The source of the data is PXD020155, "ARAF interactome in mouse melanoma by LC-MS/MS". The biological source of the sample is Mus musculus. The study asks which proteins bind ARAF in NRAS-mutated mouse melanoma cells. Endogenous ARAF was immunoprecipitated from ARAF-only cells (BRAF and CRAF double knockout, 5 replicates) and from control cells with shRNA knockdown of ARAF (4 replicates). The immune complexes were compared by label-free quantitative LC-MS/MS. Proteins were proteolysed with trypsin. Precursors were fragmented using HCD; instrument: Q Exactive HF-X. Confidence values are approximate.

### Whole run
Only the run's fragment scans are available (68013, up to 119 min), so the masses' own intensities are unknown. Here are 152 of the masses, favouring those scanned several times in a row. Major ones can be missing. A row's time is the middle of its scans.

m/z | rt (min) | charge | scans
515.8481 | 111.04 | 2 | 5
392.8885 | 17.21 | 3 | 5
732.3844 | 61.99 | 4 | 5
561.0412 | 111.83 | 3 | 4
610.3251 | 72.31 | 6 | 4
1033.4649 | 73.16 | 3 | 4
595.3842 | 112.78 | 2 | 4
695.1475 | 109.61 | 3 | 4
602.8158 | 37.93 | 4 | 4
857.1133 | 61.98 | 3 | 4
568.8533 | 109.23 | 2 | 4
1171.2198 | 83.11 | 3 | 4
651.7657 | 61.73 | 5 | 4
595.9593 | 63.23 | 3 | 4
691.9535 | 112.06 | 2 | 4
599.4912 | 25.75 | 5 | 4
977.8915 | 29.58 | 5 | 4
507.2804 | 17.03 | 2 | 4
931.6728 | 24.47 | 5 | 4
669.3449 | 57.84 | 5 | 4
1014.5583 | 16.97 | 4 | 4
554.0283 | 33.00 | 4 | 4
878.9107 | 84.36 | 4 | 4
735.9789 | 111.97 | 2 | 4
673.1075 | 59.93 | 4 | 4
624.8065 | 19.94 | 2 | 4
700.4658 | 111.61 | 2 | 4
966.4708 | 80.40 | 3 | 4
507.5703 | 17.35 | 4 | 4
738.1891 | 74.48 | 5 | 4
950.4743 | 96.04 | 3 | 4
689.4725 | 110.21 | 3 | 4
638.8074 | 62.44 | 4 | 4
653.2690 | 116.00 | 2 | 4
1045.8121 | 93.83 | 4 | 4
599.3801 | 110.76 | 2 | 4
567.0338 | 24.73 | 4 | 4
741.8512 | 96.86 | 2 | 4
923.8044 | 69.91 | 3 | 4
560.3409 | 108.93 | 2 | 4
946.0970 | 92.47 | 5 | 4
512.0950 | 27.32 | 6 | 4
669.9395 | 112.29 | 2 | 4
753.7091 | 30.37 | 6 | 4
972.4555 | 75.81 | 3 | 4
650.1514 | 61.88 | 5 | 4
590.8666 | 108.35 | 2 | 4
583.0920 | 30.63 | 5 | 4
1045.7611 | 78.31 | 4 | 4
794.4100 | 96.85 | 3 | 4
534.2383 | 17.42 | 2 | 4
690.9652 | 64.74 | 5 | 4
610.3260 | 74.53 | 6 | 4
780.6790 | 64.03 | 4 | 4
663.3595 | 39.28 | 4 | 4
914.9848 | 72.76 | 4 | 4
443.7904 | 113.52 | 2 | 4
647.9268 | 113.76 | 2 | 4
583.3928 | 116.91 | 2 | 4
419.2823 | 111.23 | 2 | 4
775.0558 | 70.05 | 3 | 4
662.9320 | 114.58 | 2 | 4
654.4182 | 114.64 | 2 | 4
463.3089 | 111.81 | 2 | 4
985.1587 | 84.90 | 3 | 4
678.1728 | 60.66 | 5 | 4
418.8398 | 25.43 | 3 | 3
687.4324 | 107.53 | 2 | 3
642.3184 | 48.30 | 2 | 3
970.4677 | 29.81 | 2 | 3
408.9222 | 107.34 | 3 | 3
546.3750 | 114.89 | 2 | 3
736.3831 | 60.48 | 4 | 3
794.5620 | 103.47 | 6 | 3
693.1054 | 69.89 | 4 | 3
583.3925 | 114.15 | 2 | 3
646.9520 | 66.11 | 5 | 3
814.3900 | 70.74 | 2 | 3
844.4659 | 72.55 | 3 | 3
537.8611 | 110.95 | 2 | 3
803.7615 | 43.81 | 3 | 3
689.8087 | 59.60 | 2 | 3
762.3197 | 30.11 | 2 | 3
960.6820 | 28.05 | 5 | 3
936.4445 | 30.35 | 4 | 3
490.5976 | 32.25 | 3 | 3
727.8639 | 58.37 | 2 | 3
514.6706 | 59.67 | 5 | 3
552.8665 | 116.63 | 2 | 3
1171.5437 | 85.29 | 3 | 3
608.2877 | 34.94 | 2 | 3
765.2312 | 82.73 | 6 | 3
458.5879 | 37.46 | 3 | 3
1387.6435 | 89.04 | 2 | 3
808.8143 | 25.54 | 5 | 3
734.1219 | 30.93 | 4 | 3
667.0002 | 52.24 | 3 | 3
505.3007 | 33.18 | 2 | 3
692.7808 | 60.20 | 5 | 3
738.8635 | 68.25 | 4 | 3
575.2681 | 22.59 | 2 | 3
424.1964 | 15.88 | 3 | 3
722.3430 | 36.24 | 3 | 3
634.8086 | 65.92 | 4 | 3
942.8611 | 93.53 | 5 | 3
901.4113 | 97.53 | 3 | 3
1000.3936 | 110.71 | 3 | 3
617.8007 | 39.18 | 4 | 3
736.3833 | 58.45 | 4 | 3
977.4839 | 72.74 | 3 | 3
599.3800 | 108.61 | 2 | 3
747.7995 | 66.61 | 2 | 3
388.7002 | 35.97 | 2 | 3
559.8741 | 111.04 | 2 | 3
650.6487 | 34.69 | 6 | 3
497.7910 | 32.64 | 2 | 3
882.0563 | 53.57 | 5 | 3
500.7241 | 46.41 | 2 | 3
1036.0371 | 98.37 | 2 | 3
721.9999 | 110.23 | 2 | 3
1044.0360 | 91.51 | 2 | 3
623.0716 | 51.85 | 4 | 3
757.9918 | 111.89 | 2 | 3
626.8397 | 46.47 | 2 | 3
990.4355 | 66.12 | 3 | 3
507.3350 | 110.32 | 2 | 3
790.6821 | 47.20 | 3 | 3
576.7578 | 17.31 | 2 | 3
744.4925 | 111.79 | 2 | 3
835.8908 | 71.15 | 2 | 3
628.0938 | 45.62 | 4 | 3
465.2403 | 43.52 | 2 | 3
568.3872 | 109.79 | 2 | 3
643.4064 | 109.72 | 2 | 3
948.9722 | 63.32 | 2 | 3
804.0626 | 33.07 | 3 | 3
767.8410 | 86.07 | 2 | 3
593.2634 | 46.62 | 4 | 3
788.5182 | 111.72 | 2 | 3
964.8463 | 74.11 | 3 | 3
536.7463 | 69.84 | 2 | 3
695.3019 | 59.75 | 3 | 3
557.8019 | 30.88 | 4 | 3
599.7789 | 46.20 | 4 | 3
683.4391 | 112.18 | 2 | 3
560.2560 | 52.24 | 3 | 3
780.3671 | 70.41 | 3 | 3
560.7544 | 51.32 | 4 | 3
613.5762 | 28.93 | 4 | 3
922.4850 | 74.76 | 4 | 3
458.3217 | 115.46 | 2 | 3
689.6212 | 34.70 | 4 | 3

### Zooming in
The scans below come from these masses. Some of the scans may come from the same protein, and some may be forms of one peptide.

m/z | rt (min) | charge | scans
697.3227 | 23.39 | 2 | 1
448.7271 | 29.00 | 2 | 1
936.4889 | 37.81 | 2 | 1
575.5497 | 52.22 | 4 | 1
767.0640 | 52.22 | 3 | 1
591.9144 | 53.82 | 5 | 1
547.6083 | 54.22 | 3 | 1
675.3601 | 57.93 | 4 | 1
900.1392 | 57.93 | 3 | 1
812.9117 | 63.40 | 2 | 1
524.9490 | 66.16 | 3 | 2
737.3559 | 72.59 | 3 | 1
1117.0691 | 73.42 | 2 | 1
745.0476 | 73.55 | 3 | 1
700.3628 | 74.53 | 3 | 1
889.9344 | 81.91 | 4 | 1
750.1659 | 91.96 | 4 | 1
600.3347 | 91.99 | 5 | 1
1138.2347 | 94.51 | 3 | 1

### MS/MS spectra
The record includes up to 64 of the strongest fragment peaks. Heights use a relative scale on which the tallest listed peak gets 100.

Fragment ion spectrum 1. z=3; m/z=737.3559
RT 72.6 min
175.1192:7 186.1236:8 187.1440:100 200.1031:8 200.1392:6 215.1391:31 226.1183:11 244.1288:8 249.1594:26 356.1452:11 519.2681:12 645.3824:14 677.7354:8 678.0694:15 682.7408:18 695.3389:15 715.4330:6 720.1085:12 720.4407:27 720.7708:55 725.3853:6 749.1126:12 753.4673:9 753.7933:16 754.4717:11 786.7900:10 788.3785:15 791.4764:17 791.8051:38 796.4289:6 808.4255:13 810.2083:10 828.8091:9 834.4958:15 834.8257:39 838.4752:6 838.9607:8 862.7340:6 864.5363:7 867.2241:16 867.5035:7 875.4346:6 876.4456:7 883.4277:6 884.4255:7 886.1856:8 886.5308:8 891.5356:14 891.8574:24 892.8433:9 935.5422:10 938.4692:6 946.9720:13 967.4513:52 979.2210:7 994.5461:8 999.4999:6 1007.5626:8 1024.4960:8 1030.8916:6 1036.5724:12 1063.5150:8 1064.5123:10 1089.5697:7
Matched peaks: 967.4513 y17^2+; 249.1594 a2; 788.3785 y13^2+; 519.2681 y4; 1064.5123 y9-18; 876.4456 y7-18; 175.1192 y1
Putative peptide: YLGSVDSRYSSTFLDSAWR - tentative

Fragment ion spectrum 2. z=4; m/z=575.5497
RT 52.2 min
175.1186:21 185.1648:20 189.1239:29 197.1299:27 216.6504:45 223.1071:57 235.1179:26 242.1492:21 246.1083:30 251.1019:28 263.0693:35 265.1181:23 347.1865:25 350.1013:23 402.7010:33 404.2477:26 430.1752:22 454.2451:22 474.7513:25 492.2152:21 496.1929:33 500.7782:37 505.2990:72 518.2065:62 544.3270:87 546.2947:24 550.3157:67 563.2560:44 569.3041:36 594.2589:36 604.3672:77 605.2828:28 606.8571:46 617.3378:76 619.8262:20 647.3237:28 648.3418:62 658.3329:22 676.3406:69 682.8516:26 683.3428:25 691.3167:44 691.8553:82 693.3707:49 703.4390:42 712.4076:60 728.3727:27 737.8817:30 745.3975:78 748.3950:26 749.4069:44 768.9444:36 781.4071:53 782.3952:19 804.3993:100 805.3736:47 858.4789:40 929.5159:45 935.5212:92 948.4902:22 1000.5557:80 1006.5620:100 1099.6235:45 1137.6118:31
Matched peaks: 804.3993 b8; 1006.5620 y9; 935.5212 y8; 691.8553 y13^2+; 604.3672 y5; 505.2990 y4; 676.3406 b7; 648.3418 y12^2+; 563.2560 PHAGEA internal; 703.4390 y6; 569.3041 y10^2+; 402.7010 b8^2+; 1137.6118 y10; 246.1083 SGT internal; 647.3237 b13^2+; 748.3950 y14^2+; 682.8516 y13-18^2+; 404.2477 y3; 683.3428 y13-17^2+; 658.3329 b7-18; 948.4902 b19^2+; 619.8262 y11^2+
Putative peptide: LPHAGEAQLSGTMAMTVVTKEK - confident
Further peaks fit a co-eluting peptide: YSDM[Oxidation]IVAAIQAEKNR [z=3] - 175.1186 y1; 251.1019 b2; 617.3378 y5; 745.3975 y6; 858.4789 y7; 929.5159 y8; 1000.5557 y9; 1099.6235 y10

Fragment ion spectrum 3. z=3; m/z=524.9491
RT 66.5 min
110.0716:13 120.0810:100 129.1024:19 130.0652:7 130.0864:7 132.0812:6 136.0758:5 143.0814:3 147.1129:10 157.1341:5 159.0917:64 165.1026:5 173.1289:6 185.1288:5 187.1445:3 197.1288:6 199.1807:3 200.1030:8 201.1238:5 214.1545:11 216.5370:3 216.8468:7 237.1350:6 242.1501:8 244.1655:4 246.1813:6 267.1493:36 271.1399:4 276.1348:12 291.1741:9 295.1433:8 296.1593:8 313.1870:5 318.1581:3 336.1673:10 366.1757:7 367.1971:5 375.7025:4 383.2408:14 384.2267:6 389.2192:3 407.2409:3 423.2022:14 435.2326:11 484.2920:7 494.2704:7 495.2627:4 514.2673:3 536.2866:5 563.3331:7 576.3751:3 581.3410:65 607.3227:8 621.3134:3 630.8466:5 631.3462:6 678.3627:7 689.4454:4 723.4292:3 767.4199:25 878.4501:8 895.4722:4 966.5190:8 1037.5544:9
Matched peaks: 120.0810 F immonium; 581.3410 y5; 159.0917 W immonium; 267.1493 a2; 767.4199 y6; 129.1024 y1-18; 423.2022 b3; 383.2408 y3; 110.0716 H immonium; 276.1348 FQ internal; 214.1545 QL-28 internal; 435.2326 PTHV internal; 336.1673 PTH internal; 147.1129 y1; 291.1741 y5^2+; 1037.5544 y9; 607.3227 b5; 295.1433 b2; 878.4501 y7-17; 200.1030 AQ internal; 966.5190 y8; 242.1501 QL internal; 130.0864 y1-17; 678.3627 b6; 484.2920 y4; 563.3331 y5-18; 237.1350 HV internal; 384.2267 QLAA internal; 246.1813 y2; 631.3462 y11-18^2+ 13C; 185.1288 LA internal; 630.8466 y11-18^2+; 536.2866 b4; 157.1341 LA-28 internal; 313.1870 QLA internal; 895.4722 y7; 271.1399 AAQ internal; 375.7025 y6-17^2+; 143.0814 AA internal; 318.1581 PTH-18 internal; 389.2192 FQL internal
Putative peptide: FFQLAAQWPTHVK - confident

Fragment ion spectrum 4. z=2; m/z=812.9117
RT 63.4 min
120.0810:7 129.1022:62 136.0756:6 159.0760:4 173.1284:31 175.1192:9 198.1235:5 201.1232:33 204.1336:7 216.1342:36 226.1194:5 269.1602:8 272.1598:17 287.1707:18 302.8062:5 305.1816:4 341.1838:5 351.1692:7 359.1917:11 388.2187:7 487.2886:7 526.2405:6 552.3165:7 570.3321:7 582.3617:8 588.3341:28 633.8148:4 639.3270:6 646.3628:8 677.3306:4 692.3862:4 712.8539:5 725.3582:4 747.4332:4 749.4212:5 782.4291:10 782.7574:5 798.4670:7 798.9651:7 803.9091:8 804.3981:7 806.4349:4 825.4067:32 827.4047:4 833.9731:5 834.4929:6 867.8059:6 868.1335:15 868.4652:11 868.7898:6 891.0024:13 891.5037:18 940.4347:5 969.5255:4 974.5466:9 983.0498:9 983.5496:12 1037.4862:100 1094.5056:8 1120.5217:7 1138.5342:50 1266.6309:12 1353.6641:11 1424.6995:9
Matched peaks: 1037.4862 y8; 1138.5342 y9; 216.1342 SK internal; 201.1232 b2; 825.4067 y6; 173.1284 a2; 588.3341 b6; 287.1707 ASK internal; 272.1598 b3; 1266.6309 y10; 1353.6641 y11; 359.1917 b4; 175.1192 y1; 1424.6995 y12; 269.1602 ASK-18 internal; 803.9091 prec-18^2+; 487.2886 b5; 804.3981 prec-17^2+; 1120.5217 y9-18; 388.2187 ASKT internal; 526.2405 y4; 639.3270 y5; 136.0756 Y immonium; 712.8539 y12^2+; 341.1838 b4-18; 940.4347 y7; 198.1235 SK-18 internal; 677.3306 y11^2+; 159.0760 AS internal; 633.8148 y10^2+
Putative peptide: SLASKTPDWLGYMR - confident

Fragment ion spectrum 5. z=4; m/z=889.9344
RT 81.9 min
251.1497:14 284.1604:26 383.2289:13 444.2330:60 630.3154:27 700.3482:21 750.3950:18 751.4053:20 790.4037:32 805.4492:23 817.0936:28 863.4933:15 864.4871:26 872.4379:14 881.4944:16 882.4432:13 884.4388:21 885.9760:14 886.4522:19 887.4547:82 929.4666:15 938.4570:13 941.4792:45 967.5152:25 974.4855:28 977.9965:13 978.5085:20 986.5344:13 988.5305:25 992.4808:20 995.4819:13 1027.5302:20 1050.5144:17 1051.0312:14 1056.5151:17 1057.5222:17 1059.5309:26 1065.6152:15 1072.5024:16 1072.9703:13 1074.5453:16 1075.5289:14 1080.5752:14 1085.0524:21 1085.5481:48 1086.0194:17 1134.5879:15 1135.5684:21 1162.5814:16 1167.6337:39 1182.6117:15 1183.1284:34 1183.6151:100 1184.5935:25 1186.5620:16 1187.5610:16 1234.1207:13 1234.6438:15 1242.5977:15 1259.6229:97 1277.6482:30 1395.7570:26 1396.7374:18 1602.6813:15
Matched peaks: 1259.6229 y13; 887.4547 y9; 444.2330 y9^2+; 790.4037 y8; 974.4855 y10; 630.3154 y13^2+; 284.1604 SPV internal; 884.4388 b9; 700.3482 b7; 1057.5222 y11-18; 1056.5151 b11; 1162.5814 y12; 1242.5977 y13-17; 1602.6813 b17; 1075.5289 y11; 383.2289 SPVV internal
Putative peptide: VGLVEDSPSTAGDGDDSPVVSLTVPSTSPPSSSGLSR - fairly confident

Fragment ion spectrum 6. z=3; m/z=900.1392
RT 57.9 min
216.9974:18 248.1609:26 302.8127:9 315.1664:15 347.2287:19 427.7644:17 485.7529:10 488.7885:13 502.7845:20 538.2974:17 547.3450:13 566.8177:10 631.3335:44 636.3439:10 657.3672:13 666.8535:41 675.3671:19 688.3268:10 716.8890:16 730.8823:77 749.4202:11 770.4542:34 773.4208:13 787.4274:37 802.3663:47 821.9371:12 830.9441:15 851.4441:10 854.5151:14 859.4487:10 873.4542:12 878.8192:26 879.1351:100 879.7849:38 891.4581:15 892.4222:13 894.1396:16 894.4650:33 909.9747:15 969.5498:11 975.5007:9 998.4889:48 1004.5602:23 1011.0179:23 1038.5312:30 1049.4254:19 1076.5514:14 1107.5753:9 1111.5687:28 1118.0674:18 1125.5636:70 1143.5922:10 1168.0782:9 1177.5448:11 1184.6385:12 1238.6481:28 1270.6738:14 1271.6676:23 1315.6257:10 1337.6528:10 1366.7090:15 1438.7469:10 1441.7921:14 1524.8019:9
Matched peaks: 730.8823 b14^2+; 1125.5636 y11; 631.3335 b12^2+; 666.8535 b13^2+; 787.4274 b15^2+; 770.4542 b7; 894.4650 prec-17^3+; 1038.5312 y10; 1238.6481 y12; 248.1609 y2; 1011.0179 b20^2+; 1004.5602 b9; 502.7845 b9^2+; 347.2287 y3; 1118.0674 b22-18^2+; 538.2974 b10^2+; 894.1396 prec-18^3+; 830.9441 b16^2+; 315.1664 b3; 909.9747 b18^2+; 1366.7090 y13; 1076.5514 b21^2+; 657.3672 b6; 547.3450 y5; 821.9371 b16-18^2+; 749.4202 y7; 566.8177 b11^2+; 859.4487 b17^2+; 1168.0782 b23-17^2+; 975.5007 b19^2+
Putative peptide: SVQVSRLPHAGEAQLSGTMAMTVVTK - confident

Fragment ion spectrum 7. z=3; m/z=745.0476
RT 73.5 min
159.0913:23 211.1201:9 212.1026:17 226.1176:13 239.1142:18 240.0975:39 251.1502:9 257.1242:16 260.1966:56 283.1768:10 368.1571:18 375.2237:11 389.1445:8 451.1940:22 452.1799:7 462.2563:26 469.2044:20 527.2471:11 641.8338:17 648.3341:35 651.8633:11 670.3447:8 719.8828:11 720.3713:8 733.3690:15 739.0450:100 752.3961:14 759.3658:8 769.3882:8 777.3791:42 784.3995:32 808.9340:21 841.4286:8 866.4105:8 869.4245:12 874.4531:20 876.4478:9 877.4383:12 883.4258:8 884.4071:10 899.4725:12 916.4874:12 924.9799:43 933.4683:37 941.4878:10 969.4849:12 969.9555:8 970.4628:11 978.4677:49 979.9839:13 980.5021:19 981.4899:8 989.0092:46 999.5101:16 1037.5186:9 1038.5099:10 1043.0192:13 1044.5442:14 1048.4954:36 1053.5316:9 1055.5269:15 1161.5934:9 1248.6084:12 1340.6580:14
Matched peaks: 739.0450 prec-18^3+; 260.1966 y2; 978.4677 b17-18^2+; 989.0092 y17^2+; 924.9799 y16^2+; 777.3791 y6; 240.0975 b2-17; 933.4683 y8; 1048.4954 y9; 648.3341 y5; 784.3995 b14-18^2+; 462.2563 y4; 159.0913 W immonium; 808.9340 y14^2+; 469.2044 b4-17; 874.4531 y15^2+; 980.5021 y17-17^2+; 239.1142 b2-18; 368.1571 b3-17; 641.8338 b11-18^2+; 257.1242 b2; 1055.5269 b9-17; 1340.6580 b12-17; 752.3961 y13^2+; 869.4245 b7-17; 877.4383 b15-18^2+; 1248.6084 y11; 719.8828 b13-18^2+; 375.2237 y3; 876.4478 y7; 759.3658 y6-18; 670.3447 b12-18^2+; 720.3713 b13-17^2+; 389.1445 WSD internal
Putative peptide: QQQTMLRVSIDGVEWSDIK - confident

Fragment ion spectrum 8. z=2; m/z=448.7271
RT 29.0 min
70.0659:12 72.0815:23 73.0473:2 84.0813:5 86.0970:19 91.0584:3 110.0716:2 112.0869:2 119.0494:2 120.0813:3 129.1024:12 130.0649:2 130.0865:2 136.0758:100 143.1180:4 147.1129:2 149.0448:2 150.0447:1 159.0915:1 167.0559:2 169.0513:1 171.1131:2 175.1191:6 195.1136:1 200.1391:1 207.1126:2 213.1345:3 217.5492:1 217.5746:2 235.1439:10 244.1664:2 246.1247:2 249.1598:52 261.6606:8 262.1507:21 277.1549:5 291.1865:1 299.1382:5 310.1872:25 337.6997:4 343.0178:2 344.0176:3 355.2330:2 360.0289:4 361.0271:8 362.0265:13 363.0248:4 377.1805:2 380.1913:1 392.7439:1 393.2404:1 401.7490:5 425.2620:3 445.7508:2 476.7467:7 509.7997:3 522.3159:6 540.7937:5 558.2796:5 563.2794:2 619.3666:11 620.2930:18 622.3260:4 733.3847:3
Matched peaks: 136.0758 Y immonium; 249.1598 a2; 72.0815 V immonium; 262.1507 y2; 86.0970 L/I immonium; 175.1191 y1; 277.1549 b2; 143.1180 LG-28 internal; 733.3847 y7; 377.1805 y3; 171.1131 LG internal; 112.0869 R-17 immonium; 563.2794 y5
Putative peptide: YLGSVDSR - confident

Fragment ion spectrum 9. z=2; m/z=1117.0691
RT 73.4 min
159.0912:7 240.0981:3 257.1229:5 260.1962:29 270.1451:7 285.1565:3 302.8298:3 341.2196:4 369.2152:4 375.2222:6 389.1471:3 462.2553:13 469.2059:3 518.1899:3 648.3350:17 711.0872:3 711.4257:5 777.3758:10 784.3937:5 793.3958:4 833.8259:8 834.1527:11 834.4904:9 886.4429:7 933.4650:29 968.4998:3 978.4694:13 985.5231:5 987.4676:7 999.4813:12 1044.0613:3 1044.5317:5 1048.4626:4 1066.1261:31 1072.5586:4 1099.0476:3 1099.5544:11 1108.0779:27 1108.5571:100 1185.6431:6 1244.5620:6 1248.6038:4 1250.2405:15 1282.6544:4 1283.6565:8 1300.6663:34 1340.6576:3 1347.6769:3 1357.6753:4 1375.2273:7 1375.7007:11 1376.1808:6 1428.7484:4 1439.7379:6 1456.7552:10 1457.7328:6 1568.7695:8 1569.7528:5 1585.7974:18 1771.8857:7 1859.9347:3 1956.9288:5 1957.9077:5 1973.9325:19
The same neutral mass as scan 7, in a different charge state and at about the same time. Recurring here: scan 7's b2, y2, y3, y4, y5, y6, y8 and y11.
Matched peaks: 1108.5571 prec-17^2+; 1300.6663 b11; 933.4650 y8; 260.1962 y2; 1973.9325 b17; 1585.7974 b14; 648.3350 y5; 462.2553 y4; 978.4694 b17-18^2+; 777.3758 y6; 1456.7552 b13; 1568.7695 b14-17; 987.4676 b17^2+; 1771.8857 b15; 159.0912 W immonium; 375.2222 y3; 1185.6431 b10; 1439.7379 b13-17; 784.3937 b14-18^2+; 257.1229 b2; 1044.5317 y18-17^2+; 985.5231 b8; 1357.6753 b12; 1248.6038 y11; 1072.5586 b9; 793.3958 b14^2+; 1282.6544 b11-18; 469.2059 b4-17; 389.1471 WSD internal; 240.0981 b2-17; 1340.6576 b12-17; 518.1899 EWSD internal; 1347.6769 y12; 968.4998 b8-17
Putative peptide: QQQTMLRVSIDGVEWSDIK - confident

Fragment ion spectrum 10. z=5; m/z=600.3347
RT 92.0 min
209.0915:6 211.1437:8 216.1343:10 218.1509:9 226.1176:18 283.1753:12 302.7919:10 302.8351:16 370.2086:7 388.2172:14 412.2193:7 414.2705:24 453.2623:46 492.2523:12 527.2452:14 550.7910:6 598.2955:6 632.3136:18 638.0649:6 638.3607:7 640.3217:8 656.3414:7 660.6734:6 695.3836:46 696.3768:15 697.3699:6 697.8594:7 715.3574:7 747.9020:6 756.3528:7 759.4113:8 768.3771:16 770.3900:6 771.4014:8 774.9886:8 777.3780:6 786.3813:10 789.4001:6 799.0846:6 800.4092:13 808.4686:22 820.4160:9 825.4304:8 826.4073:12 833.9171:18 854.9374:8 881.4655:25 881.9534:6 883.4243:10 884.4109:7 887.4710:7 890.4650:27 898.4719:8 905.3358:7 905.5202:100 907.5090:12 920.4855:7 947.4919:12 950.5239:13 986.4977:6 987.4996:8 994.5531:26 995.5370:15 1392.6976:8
Matched peaks: 905.5202 y9; 695.3836 y7; 453.2623 y9^2+; 414.2705 y4; 808.4686 y8; 388.2172 ASKT internal; 800.4092 b8; 492.2523 PLGSH internal; 218.1509 y2; 987.4996 b9 13C; 638.3607 y6; 986.4977 b9
Putative peptide: SLASKTPDWLGYMRFLIIPLGSHPVAK - fairly confident

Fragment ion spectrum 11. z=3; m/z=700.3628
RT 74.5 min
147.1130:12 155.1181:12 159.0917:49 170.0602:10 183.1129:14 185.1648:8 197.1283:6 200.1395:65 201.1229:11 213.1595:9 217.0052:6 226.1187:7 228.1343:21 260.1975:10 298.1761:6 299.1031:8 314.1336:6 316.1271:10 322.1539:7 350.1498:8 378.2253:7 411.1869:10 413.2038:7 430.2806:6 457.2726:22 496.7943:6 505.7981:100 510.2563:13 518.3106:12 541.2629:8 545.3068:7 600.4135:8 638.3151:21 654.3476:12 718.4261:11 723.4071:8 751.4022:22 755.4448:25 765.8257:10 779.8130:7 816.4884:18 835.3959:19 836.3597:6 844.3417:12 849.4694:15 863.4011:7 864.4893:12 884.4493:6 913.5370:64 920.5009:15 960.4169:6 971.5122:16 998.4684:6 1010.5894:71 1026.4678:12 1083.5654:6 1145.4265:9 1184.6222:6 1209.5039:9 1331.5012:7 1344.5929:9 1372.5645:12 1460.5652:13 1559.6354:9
Matched peaks: 755.4448 y7; 835.3959 b7; 971.5122 y9; 201.1229 a2; 545.3068 y5; 378.2253 y7^2+; 430.2806 y4
Putative peptide: DLFSRSEPPVSEPLDVVGR - fairly confident

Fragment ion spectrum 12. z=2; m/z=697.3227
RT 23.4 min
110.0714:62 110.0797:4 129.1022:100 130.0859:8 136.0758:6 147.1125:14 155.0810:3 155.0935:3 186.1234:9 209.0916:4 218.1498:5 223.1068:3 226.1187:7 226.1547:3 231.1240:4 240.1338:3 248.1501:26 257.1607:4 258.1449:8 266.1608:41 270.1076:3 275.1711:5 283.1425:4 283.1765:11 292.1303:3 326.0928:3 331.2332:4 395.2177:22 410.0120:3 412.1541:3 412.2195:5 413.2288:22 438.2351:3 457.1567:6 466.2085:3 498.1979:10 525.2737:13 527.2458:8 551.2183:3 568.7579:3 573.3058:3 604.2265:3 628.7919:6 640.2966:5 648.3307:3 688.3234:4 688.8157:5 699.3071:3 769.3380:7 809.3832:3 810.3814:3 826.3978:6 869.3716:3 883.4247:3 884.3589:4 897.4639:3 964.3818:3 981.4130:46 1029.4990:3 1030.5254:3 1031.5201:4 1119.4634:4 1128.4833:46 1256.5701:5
Matched peaks: 129.1022 y1-18; 110.0714 H immonium; 981.4130 y8; 1128.4833 y9; 266.1608 b2; 248.1501 b2-18; 395.2177 b3-18; 413.2288 b3; 147.1125 y1; 525.2737 y4; 130.0859 y1-17; 258.1449 y2-17; 769.3380 y6; 628.7919 y10^2+; 457.1567 PDED internal; 136.0758 Y immonium; 275.1711 y2; 640.2966 y5; 1256.5701 y10; 688.8157 prec-17^2+; 257.1607 y2-18; 1119.4634 b9; 884.3589 y7; 688.3234 prec-18^2+; 869.3716 b7; 438.2351 y3; 964.3818 y8-17; 292.1303 YQ internal
Putative peptide: HKFPDEDSYQK - confident

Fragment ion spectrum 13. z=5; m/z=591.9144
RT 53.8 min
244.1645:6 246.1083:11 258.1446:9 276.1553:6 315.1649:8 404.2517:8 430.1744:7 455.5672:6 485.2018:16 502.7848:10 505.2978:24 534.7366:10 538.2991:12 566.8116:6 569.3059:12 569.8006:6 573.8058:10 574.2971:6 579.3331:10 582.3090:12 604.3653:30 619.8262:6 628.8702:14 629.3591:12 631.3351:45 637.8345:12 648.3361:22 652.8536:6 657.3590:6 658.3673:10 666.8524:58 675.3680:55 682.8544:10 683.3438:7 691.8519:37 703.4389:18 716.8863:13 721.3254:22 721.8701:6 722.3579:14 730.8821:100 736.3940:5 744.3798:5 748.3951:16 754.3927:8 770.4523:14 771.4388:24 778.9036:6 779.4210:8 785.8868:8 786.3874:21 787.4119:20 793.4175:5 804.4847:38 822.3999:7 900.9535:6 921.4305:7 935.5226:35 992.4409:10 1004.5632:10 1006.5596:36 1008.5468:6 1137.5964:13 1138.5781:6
Compared with scan 6, the neutral mass is about 257.14 Da heavier. Recurring here: that scan's b7, b9, b9^2+, b10^2+, b11^2+, b12^2+, b13^2+ and b14^2+. Moved by the same mass: scan 6's y2 to 505.2978 (y4 here), y3 to 604.3653 (y5 here), y5 to 804.4847 (y7 here), y7 to 1006.5596 (y9 here).
Matched peaks: 730.8821 b14^2+; 666.8524 b13^2+; 631.3351 b12^2+; 804.4847 y7; 691.8519 y13^2+; 1006.5596 y9; 935.5226 y8; 604.3653 y5; 505.2978 y4; 648.3361 y12^2+; 703.4389 y6; 748.3951 y14^2+; 770.4523 b7; 1137.5964 y10; 538.2991 b10^2+; 569.3059 y10^2+; 246.1083 SGT internal; 502.7848 b9^2+; 1004.5632 b9; 682.8544 y13-18^2+; 258.1446 y2-18; 404.2517 y3; 315.1649 b3; 683.3438 y13-17^2+; 566.8116 b11^2+; 721.8701 b14-18^2+; 276.1553 y2; 657.3590 b6; 619.8262 y11^2+; 778.9036 b15-17^2+
Putative peptide: SVQVSRLPHAGEAQLSGTMAMTVVTKEK - confident

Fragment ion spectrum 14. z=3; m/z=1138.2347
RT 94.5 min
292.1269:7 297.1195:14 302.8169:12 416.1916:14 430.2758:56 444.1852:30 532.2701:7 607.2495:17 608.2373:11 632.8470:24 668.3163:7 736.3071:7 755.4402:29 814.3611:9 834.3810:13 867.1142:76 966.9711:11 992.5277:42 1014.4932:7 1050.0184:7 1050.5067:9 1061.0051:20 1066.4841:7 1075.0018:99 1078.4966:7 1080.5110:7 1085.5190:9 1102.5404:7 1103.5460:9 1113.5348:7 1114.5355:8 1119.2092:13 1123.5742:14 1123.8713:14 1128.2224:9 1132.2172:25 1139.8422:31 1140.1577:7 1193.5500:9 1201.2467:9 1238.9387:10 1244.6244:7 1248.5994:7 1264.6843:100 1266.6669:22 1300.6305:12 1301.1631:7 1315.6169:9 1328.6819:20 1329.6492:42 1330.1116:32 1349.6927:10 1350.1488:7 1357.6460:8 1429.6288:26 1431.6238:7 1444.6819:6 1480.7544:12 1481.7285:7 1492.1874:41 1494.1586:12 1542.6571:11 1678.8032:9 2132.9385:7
Matched peaks: 1264.6843 y12; 1075.0018 b18^2+; 430.2758 y4; 992.5277 y18^2+; 1492.1874 b26^2+; 755.4402 y7; 1429.6288 b12; 1132.2172 prec-18^3+; 632.8470 y12^2+; 1480.7544 y14; 966.9711 b16^2+; 814.3611 b7; 1114.5355 b19-18^2+; 1066.4841 b18-17^2+
Putative peptide: YSSTFLDSAWRDLFSRSEPPVSEPLDVVGR - tentative

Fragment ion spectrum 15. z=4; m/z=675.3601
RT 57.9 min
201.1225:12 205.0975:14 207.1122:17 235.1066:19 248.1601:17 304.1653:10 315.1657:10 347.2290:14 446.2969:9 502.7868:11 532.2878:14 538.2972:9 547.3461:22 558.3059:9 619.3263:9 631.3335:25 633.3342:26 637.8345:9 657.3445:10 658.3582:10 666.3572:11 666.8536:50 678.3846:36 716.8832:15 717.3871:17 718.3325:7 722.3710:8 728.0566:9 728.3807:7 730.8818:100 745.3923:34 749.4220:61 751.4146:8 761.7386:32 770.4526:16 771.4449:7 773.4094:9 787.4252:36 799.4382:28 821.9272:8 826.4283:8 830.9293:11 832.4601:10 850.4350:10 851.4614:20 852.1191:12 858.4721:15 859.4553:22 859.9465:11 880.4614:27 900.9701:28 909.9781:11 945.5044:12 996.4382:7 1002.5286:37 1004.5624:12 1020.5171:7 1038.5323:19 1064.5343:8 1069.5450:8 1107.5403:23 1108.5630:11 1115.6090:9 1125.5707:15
The same neutral mass as scan 6, at another charge and at about the same time. Recurring here: scan 6's b17^2+, b18^2+, y2, y3, y5, y7, y10 and y11.
Matched peaks: 730.8818 b14^2+; 749.4220 y7; 666.8536 b13^2+; 787.4252 b15^2+; 678.3846 y6; 900.9701 b18-18^2+; 880.4614 y8; 631.3335 b12^2+; 859.4553 b17^2+; 547.3461 y5; 1038.5323 y10; 248.1601 y2; 770.4526 b7; 1125.5707 y11; 347.2290 y3; 1004.5624 b9; 201.1225 LS internal; 909.9781 b18^2+; 502.7868 b9^2+; 315.1657 b3; 446.2969 y4; 558.3059 b11-17^2+; 722.3710 b14-17^2+; 1020.5171 y10-18
Putative peptide: SVQVSRLPHAGEAQLSGTMAMTVVTK - fairly confident
Further peaks fit a co-eluting peptide: SFLGSISQQNIR [z=2] - 235.1066 b2; 658.3582 y5; 745.3923 y6; 945.5044 y8; 1002.5286 y9; 1115.6090 y10

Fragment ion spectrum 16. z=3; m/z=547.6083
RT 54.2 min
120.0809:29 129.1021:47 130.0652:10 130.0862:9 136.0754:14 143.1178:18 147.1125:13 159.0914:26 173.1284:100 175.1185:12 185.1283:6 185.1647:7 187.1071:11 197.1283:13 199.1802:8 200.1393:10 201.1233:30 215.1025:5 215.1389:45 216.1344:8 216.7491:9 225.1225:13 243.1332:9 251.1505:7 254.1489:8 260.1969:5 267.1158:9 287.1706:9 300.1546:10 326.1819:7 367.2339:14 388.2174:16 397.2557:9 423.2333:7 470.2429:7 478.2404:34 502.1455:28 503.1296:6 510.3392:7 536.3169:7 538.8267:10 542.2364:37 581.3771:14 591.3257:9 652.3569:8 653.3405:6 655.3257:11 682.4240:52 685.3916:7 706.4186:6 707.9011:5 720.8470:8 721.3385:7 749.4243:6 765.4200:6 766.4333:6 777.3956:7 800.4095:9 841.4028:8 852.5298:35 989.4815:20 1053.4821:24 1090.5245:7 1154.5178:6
Compared with scan 4, this peptide measures about 15.99 Da heavier. The peaks in common include that scan's b2 and y1. Shifted by that mass: scan 4's y4 to 542.2364, y5 to 655.3257, y6 to 841.4028, y8 to 1053.4821, y9 to 1154.5178.
Matched peaks: 173.1284 a2; 542.2364 y4; 478.2404 y4-64; 201.1233 b2; 159.0914 W immonium; 1053.4821 y8; 989.4815 y8-64; 388.2174 ASKT internal; 136.0754 Y immonium; 175.1185 y1; 655.3257 y5; 800.4095 b8; 287.1706 ASK internal; 591.3257 y5-64; 720.8470 y12^2+; 841.4028 y6; 254.1489 b3-18; 1090.5245 y9-64; 685.3916 b7; 777.3956 y13^2+; 1154.5178 y9
Putative peptide: SLASKTPDWLGYM[Oxidation]R - confident
Further peaks fit a co-eluting peptide: ELGITALHIK [z=2] - 147.1125 y1; 243.1332 b2; 260.1969 y2; 300.1546 b3; 397.2557 y3; 510.3392 y4; 581.3771 y5; 682.4240 y6; 852.5298 y8

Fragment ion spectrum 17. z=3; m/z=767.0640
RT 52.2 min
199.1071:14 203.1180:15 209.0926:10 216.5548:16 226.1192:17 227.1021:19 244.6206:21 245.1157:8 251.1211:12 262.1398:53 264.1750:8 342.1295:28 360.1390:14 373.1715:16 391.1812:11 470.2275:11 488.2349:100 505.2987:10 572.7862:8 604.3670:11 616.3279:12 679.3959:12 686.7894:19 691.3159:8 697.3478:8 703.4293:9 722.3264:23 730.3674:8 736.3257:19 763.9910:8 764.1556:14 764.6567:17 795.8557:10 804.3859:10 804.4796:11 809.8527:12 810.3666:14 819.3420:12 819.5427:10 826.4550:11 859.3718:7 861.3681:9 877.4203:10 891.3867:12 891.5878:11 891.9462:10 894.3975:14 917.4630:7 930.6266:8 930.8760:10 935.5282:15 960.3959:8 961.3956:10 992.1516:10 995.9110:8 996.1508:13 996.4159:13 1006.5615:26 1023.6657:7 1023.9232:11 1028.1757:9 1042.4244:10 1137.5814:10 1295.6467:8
The same neutral mass as scan 2, at another charge and at about the same time. Recurring here: that scan's b8, y4, y5, y6, y8 and y9.
Matched peaks: 1006.5615 y9; 935.5282 y8; 804.4796 y7; 604.3670 y5; 505.2987 y4; 804.3859 b8; 1137.5814 y10; 703.4293 y6; 1295.6467 y12; 572.7862 b12-18^2+
Putative peptide: LPHAGEAQLSGTMAMTVVTKEK - fairly confident

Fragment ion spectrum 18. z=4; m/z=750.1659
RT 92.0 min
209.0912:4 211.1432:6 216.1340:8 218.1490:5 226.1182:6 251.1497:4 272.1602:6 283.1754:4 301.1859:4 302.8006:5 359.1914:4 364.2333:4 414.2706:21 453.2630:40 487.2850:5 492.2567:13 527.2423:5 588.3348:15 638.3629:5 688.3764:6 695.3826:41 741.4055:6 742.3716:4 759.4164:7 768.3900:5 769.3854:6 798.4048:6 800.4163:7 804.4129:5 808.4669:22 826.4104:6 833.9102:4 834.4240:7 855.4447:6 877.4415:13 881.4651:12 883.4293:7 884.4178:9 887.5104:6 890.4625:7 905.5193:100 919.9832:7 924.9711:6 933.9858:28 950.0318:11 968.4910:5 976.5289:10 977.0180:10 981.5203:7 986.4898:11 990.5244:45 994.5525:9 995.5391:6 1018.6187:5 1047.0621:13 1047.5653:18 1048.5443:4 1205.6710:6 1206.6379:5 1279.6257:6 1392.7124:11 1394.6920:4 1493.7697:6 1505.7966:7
The same neutral mass as scan 10, at another charge and at about the same time. The peaks in common include scan 10's b9, y2, y4, y6, y7, y8, y9 and y9^2+.
Matched peaks: 905.5193 y9; 990.5244 b17^2+; 695.3826 y7; 453.2630 y9^2+; 933.9858 b16^2+; 808.4669 y8; 414.2706 y4; 1047.5653 b18^2+ 13C; 588.3348 b6; 877.4415 b15^2+; 492.2567 PLGSH internal; 1047.0621 b18^2+; 950.0318 y17^2+; 986.4898 b9; 216.1340 SK internal; 800.4163 b8; 981.5203 b17-18^2+; 887.5104 y9-18; 272.1602 b3; 924.9711 b16-18^2+; 1205.6710 y21^2+; 211.1432 IP internal; 218.1490 y2; 487.2850 b5; 968.4910 b9-18; 1018.6187 y10; 638.3629 y6; 359.1914 b4
Putative peptide: SLASKTPDWLGYMRFLIIPLGSHPVAK - confident

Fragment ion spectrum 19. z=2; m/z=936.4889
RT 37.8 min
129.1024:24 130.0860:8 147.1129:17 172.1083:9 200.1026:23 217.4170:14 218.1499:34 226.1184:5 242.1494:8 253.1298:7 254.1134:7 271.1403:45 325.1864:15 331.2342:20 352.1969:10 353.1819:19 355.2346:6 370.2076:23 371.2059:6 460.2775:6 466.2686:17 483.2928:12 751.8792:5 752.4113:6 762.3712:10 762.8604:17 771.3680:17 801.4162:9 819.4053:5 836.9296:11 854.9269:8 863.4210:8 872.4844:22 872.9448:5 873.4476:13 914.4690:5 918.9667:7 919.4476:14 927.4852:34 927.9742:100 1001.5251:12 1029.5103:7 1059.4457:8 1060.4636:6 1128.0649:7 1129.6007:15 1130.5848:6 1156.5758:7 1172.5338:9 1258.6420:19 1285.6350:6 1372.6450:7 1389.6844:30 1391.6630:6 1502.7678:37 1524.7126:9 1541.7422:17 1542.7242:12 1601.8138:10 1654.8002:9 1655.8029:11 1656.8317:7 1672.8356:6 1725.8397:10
Matched peaks: 927.9742 prec-17^2+; 271.1403 b3; 1502.7678 y12; 927.4852 prec-18^2+; 218.1499 y2; 1389.6844 y11; 129.1024 y1-18; 200.1026 b2; 370.2076 b4; 872.4844 y7; 331.2342 y3; 353.1819 b4-17; 1258.6420 y10; 147.1129 y1; 466.2686 b5-17; 1541.7422 b13; 762.8604 b13-17^2+; 771.3680 b13^2+; 1129.6007 y9; 483.2928 b5; 1001.5251 y8; 836.9296 y14^2+; 1655.8029 b14 13C; 1725.8397 b15; 352.1969 b4-18; 762.3712 b13-18^2+; 1601.8138 y13; 1654.8002 b14; 801.4162 y13^2+; 1524.7126 b13-17; 172.1083 a2; 863.4210 b15^2+; 854.9269 b15-17^2+; 242.1494 AAV internal; 130.0860 y1-17; 254.1134 b3-17; 253.1298 b3-18; 1156.5758 b10; 1372.6450 y11-17; 1672.8356 y14; 460.2775 y4; 355.2346 AAVL internal; 751.8792 y12^2+; 819.4053 b14-17^2+
Putative peptide: QAAVLMEQERQQEIAK - confident

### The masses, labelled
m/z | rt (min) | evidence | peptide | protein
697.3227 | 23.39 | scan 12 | HKFPDEDSYQK | Pacs1
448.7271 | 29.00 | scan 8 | YLGSVDSR | Pacs1
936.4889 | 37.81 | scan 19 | QAAVLMEQERQQEIAK | Sf3b2
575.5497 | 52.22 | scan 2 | LPHAGEAQLSGTMAMTVVTKEK | Pacs1
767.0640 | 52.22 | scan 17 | LPHAGEAQLSGTMAMTVVTKEK | Pacs1
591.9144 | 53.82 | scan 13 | SVQVSRLPHAGEAQLSGTMAMTVVTKEK | Pacs1
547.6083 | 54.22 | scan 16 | SLASKTPDWLGYM[Oxidation]R | Pacs1
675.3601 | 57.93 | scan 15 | SVQVSRLPHAGEAQLSGTMAMTVVTK | Pacs1
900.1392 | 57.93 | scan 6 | SVQVSRLPHAGEAQLSGTMAMTVVTK | Pacs1
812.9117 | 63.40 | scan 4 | SLASKTPDWLGYMR | Pacs1
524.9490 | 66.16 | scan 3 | FFQLAAQWPTHVK | Pacs1
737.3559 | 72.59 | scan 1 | YLGSVDSRYSSTFLDSAWR (uncertain) | Pacs1, if the peptide is right
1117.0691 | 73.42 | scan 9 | QQQTMLRVSIDGVEWSDIK | Pacs1
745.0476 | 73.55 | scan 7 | QQQTMLRVSIDGVEWSDIK | Pacs1
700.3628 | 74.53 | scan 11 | DLFSRSEPPVSEPLDVVGR | Pacs1
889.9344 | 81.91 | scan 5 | VGLVEDSPSTAGDGDDSPVVSLTVPSTSPPSSSGLSR | Pacs1
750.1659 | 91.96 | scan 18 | SLASKTPDWLGYMRFLIIPLGSHPVAK | Pacs1
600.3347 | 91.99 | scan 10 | SLASKTPDWLGYMRFLIIPLGSHPVAK | Pacs1
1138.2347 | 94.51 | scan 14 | YSSTFLDSAWRDLFSRSEPPVSEPLDVVGR (uncertain) | Pacs1, if the peptide is right

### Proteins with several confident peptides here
- Scans 2, 3, 4, 5, 6, 7, 8, 9, 10, 11, 12, 13, 15, 16, 17 and 18: 11 peptides of Phosphofurin acidic cluster sorting protein 1 (Pacs1, Q8K212). These scans cover residues 643-677, 689-707, 732-742, 752-788, 853-880 and 917-948 of its 961 residues. Scans 1 and 14 may belong here too.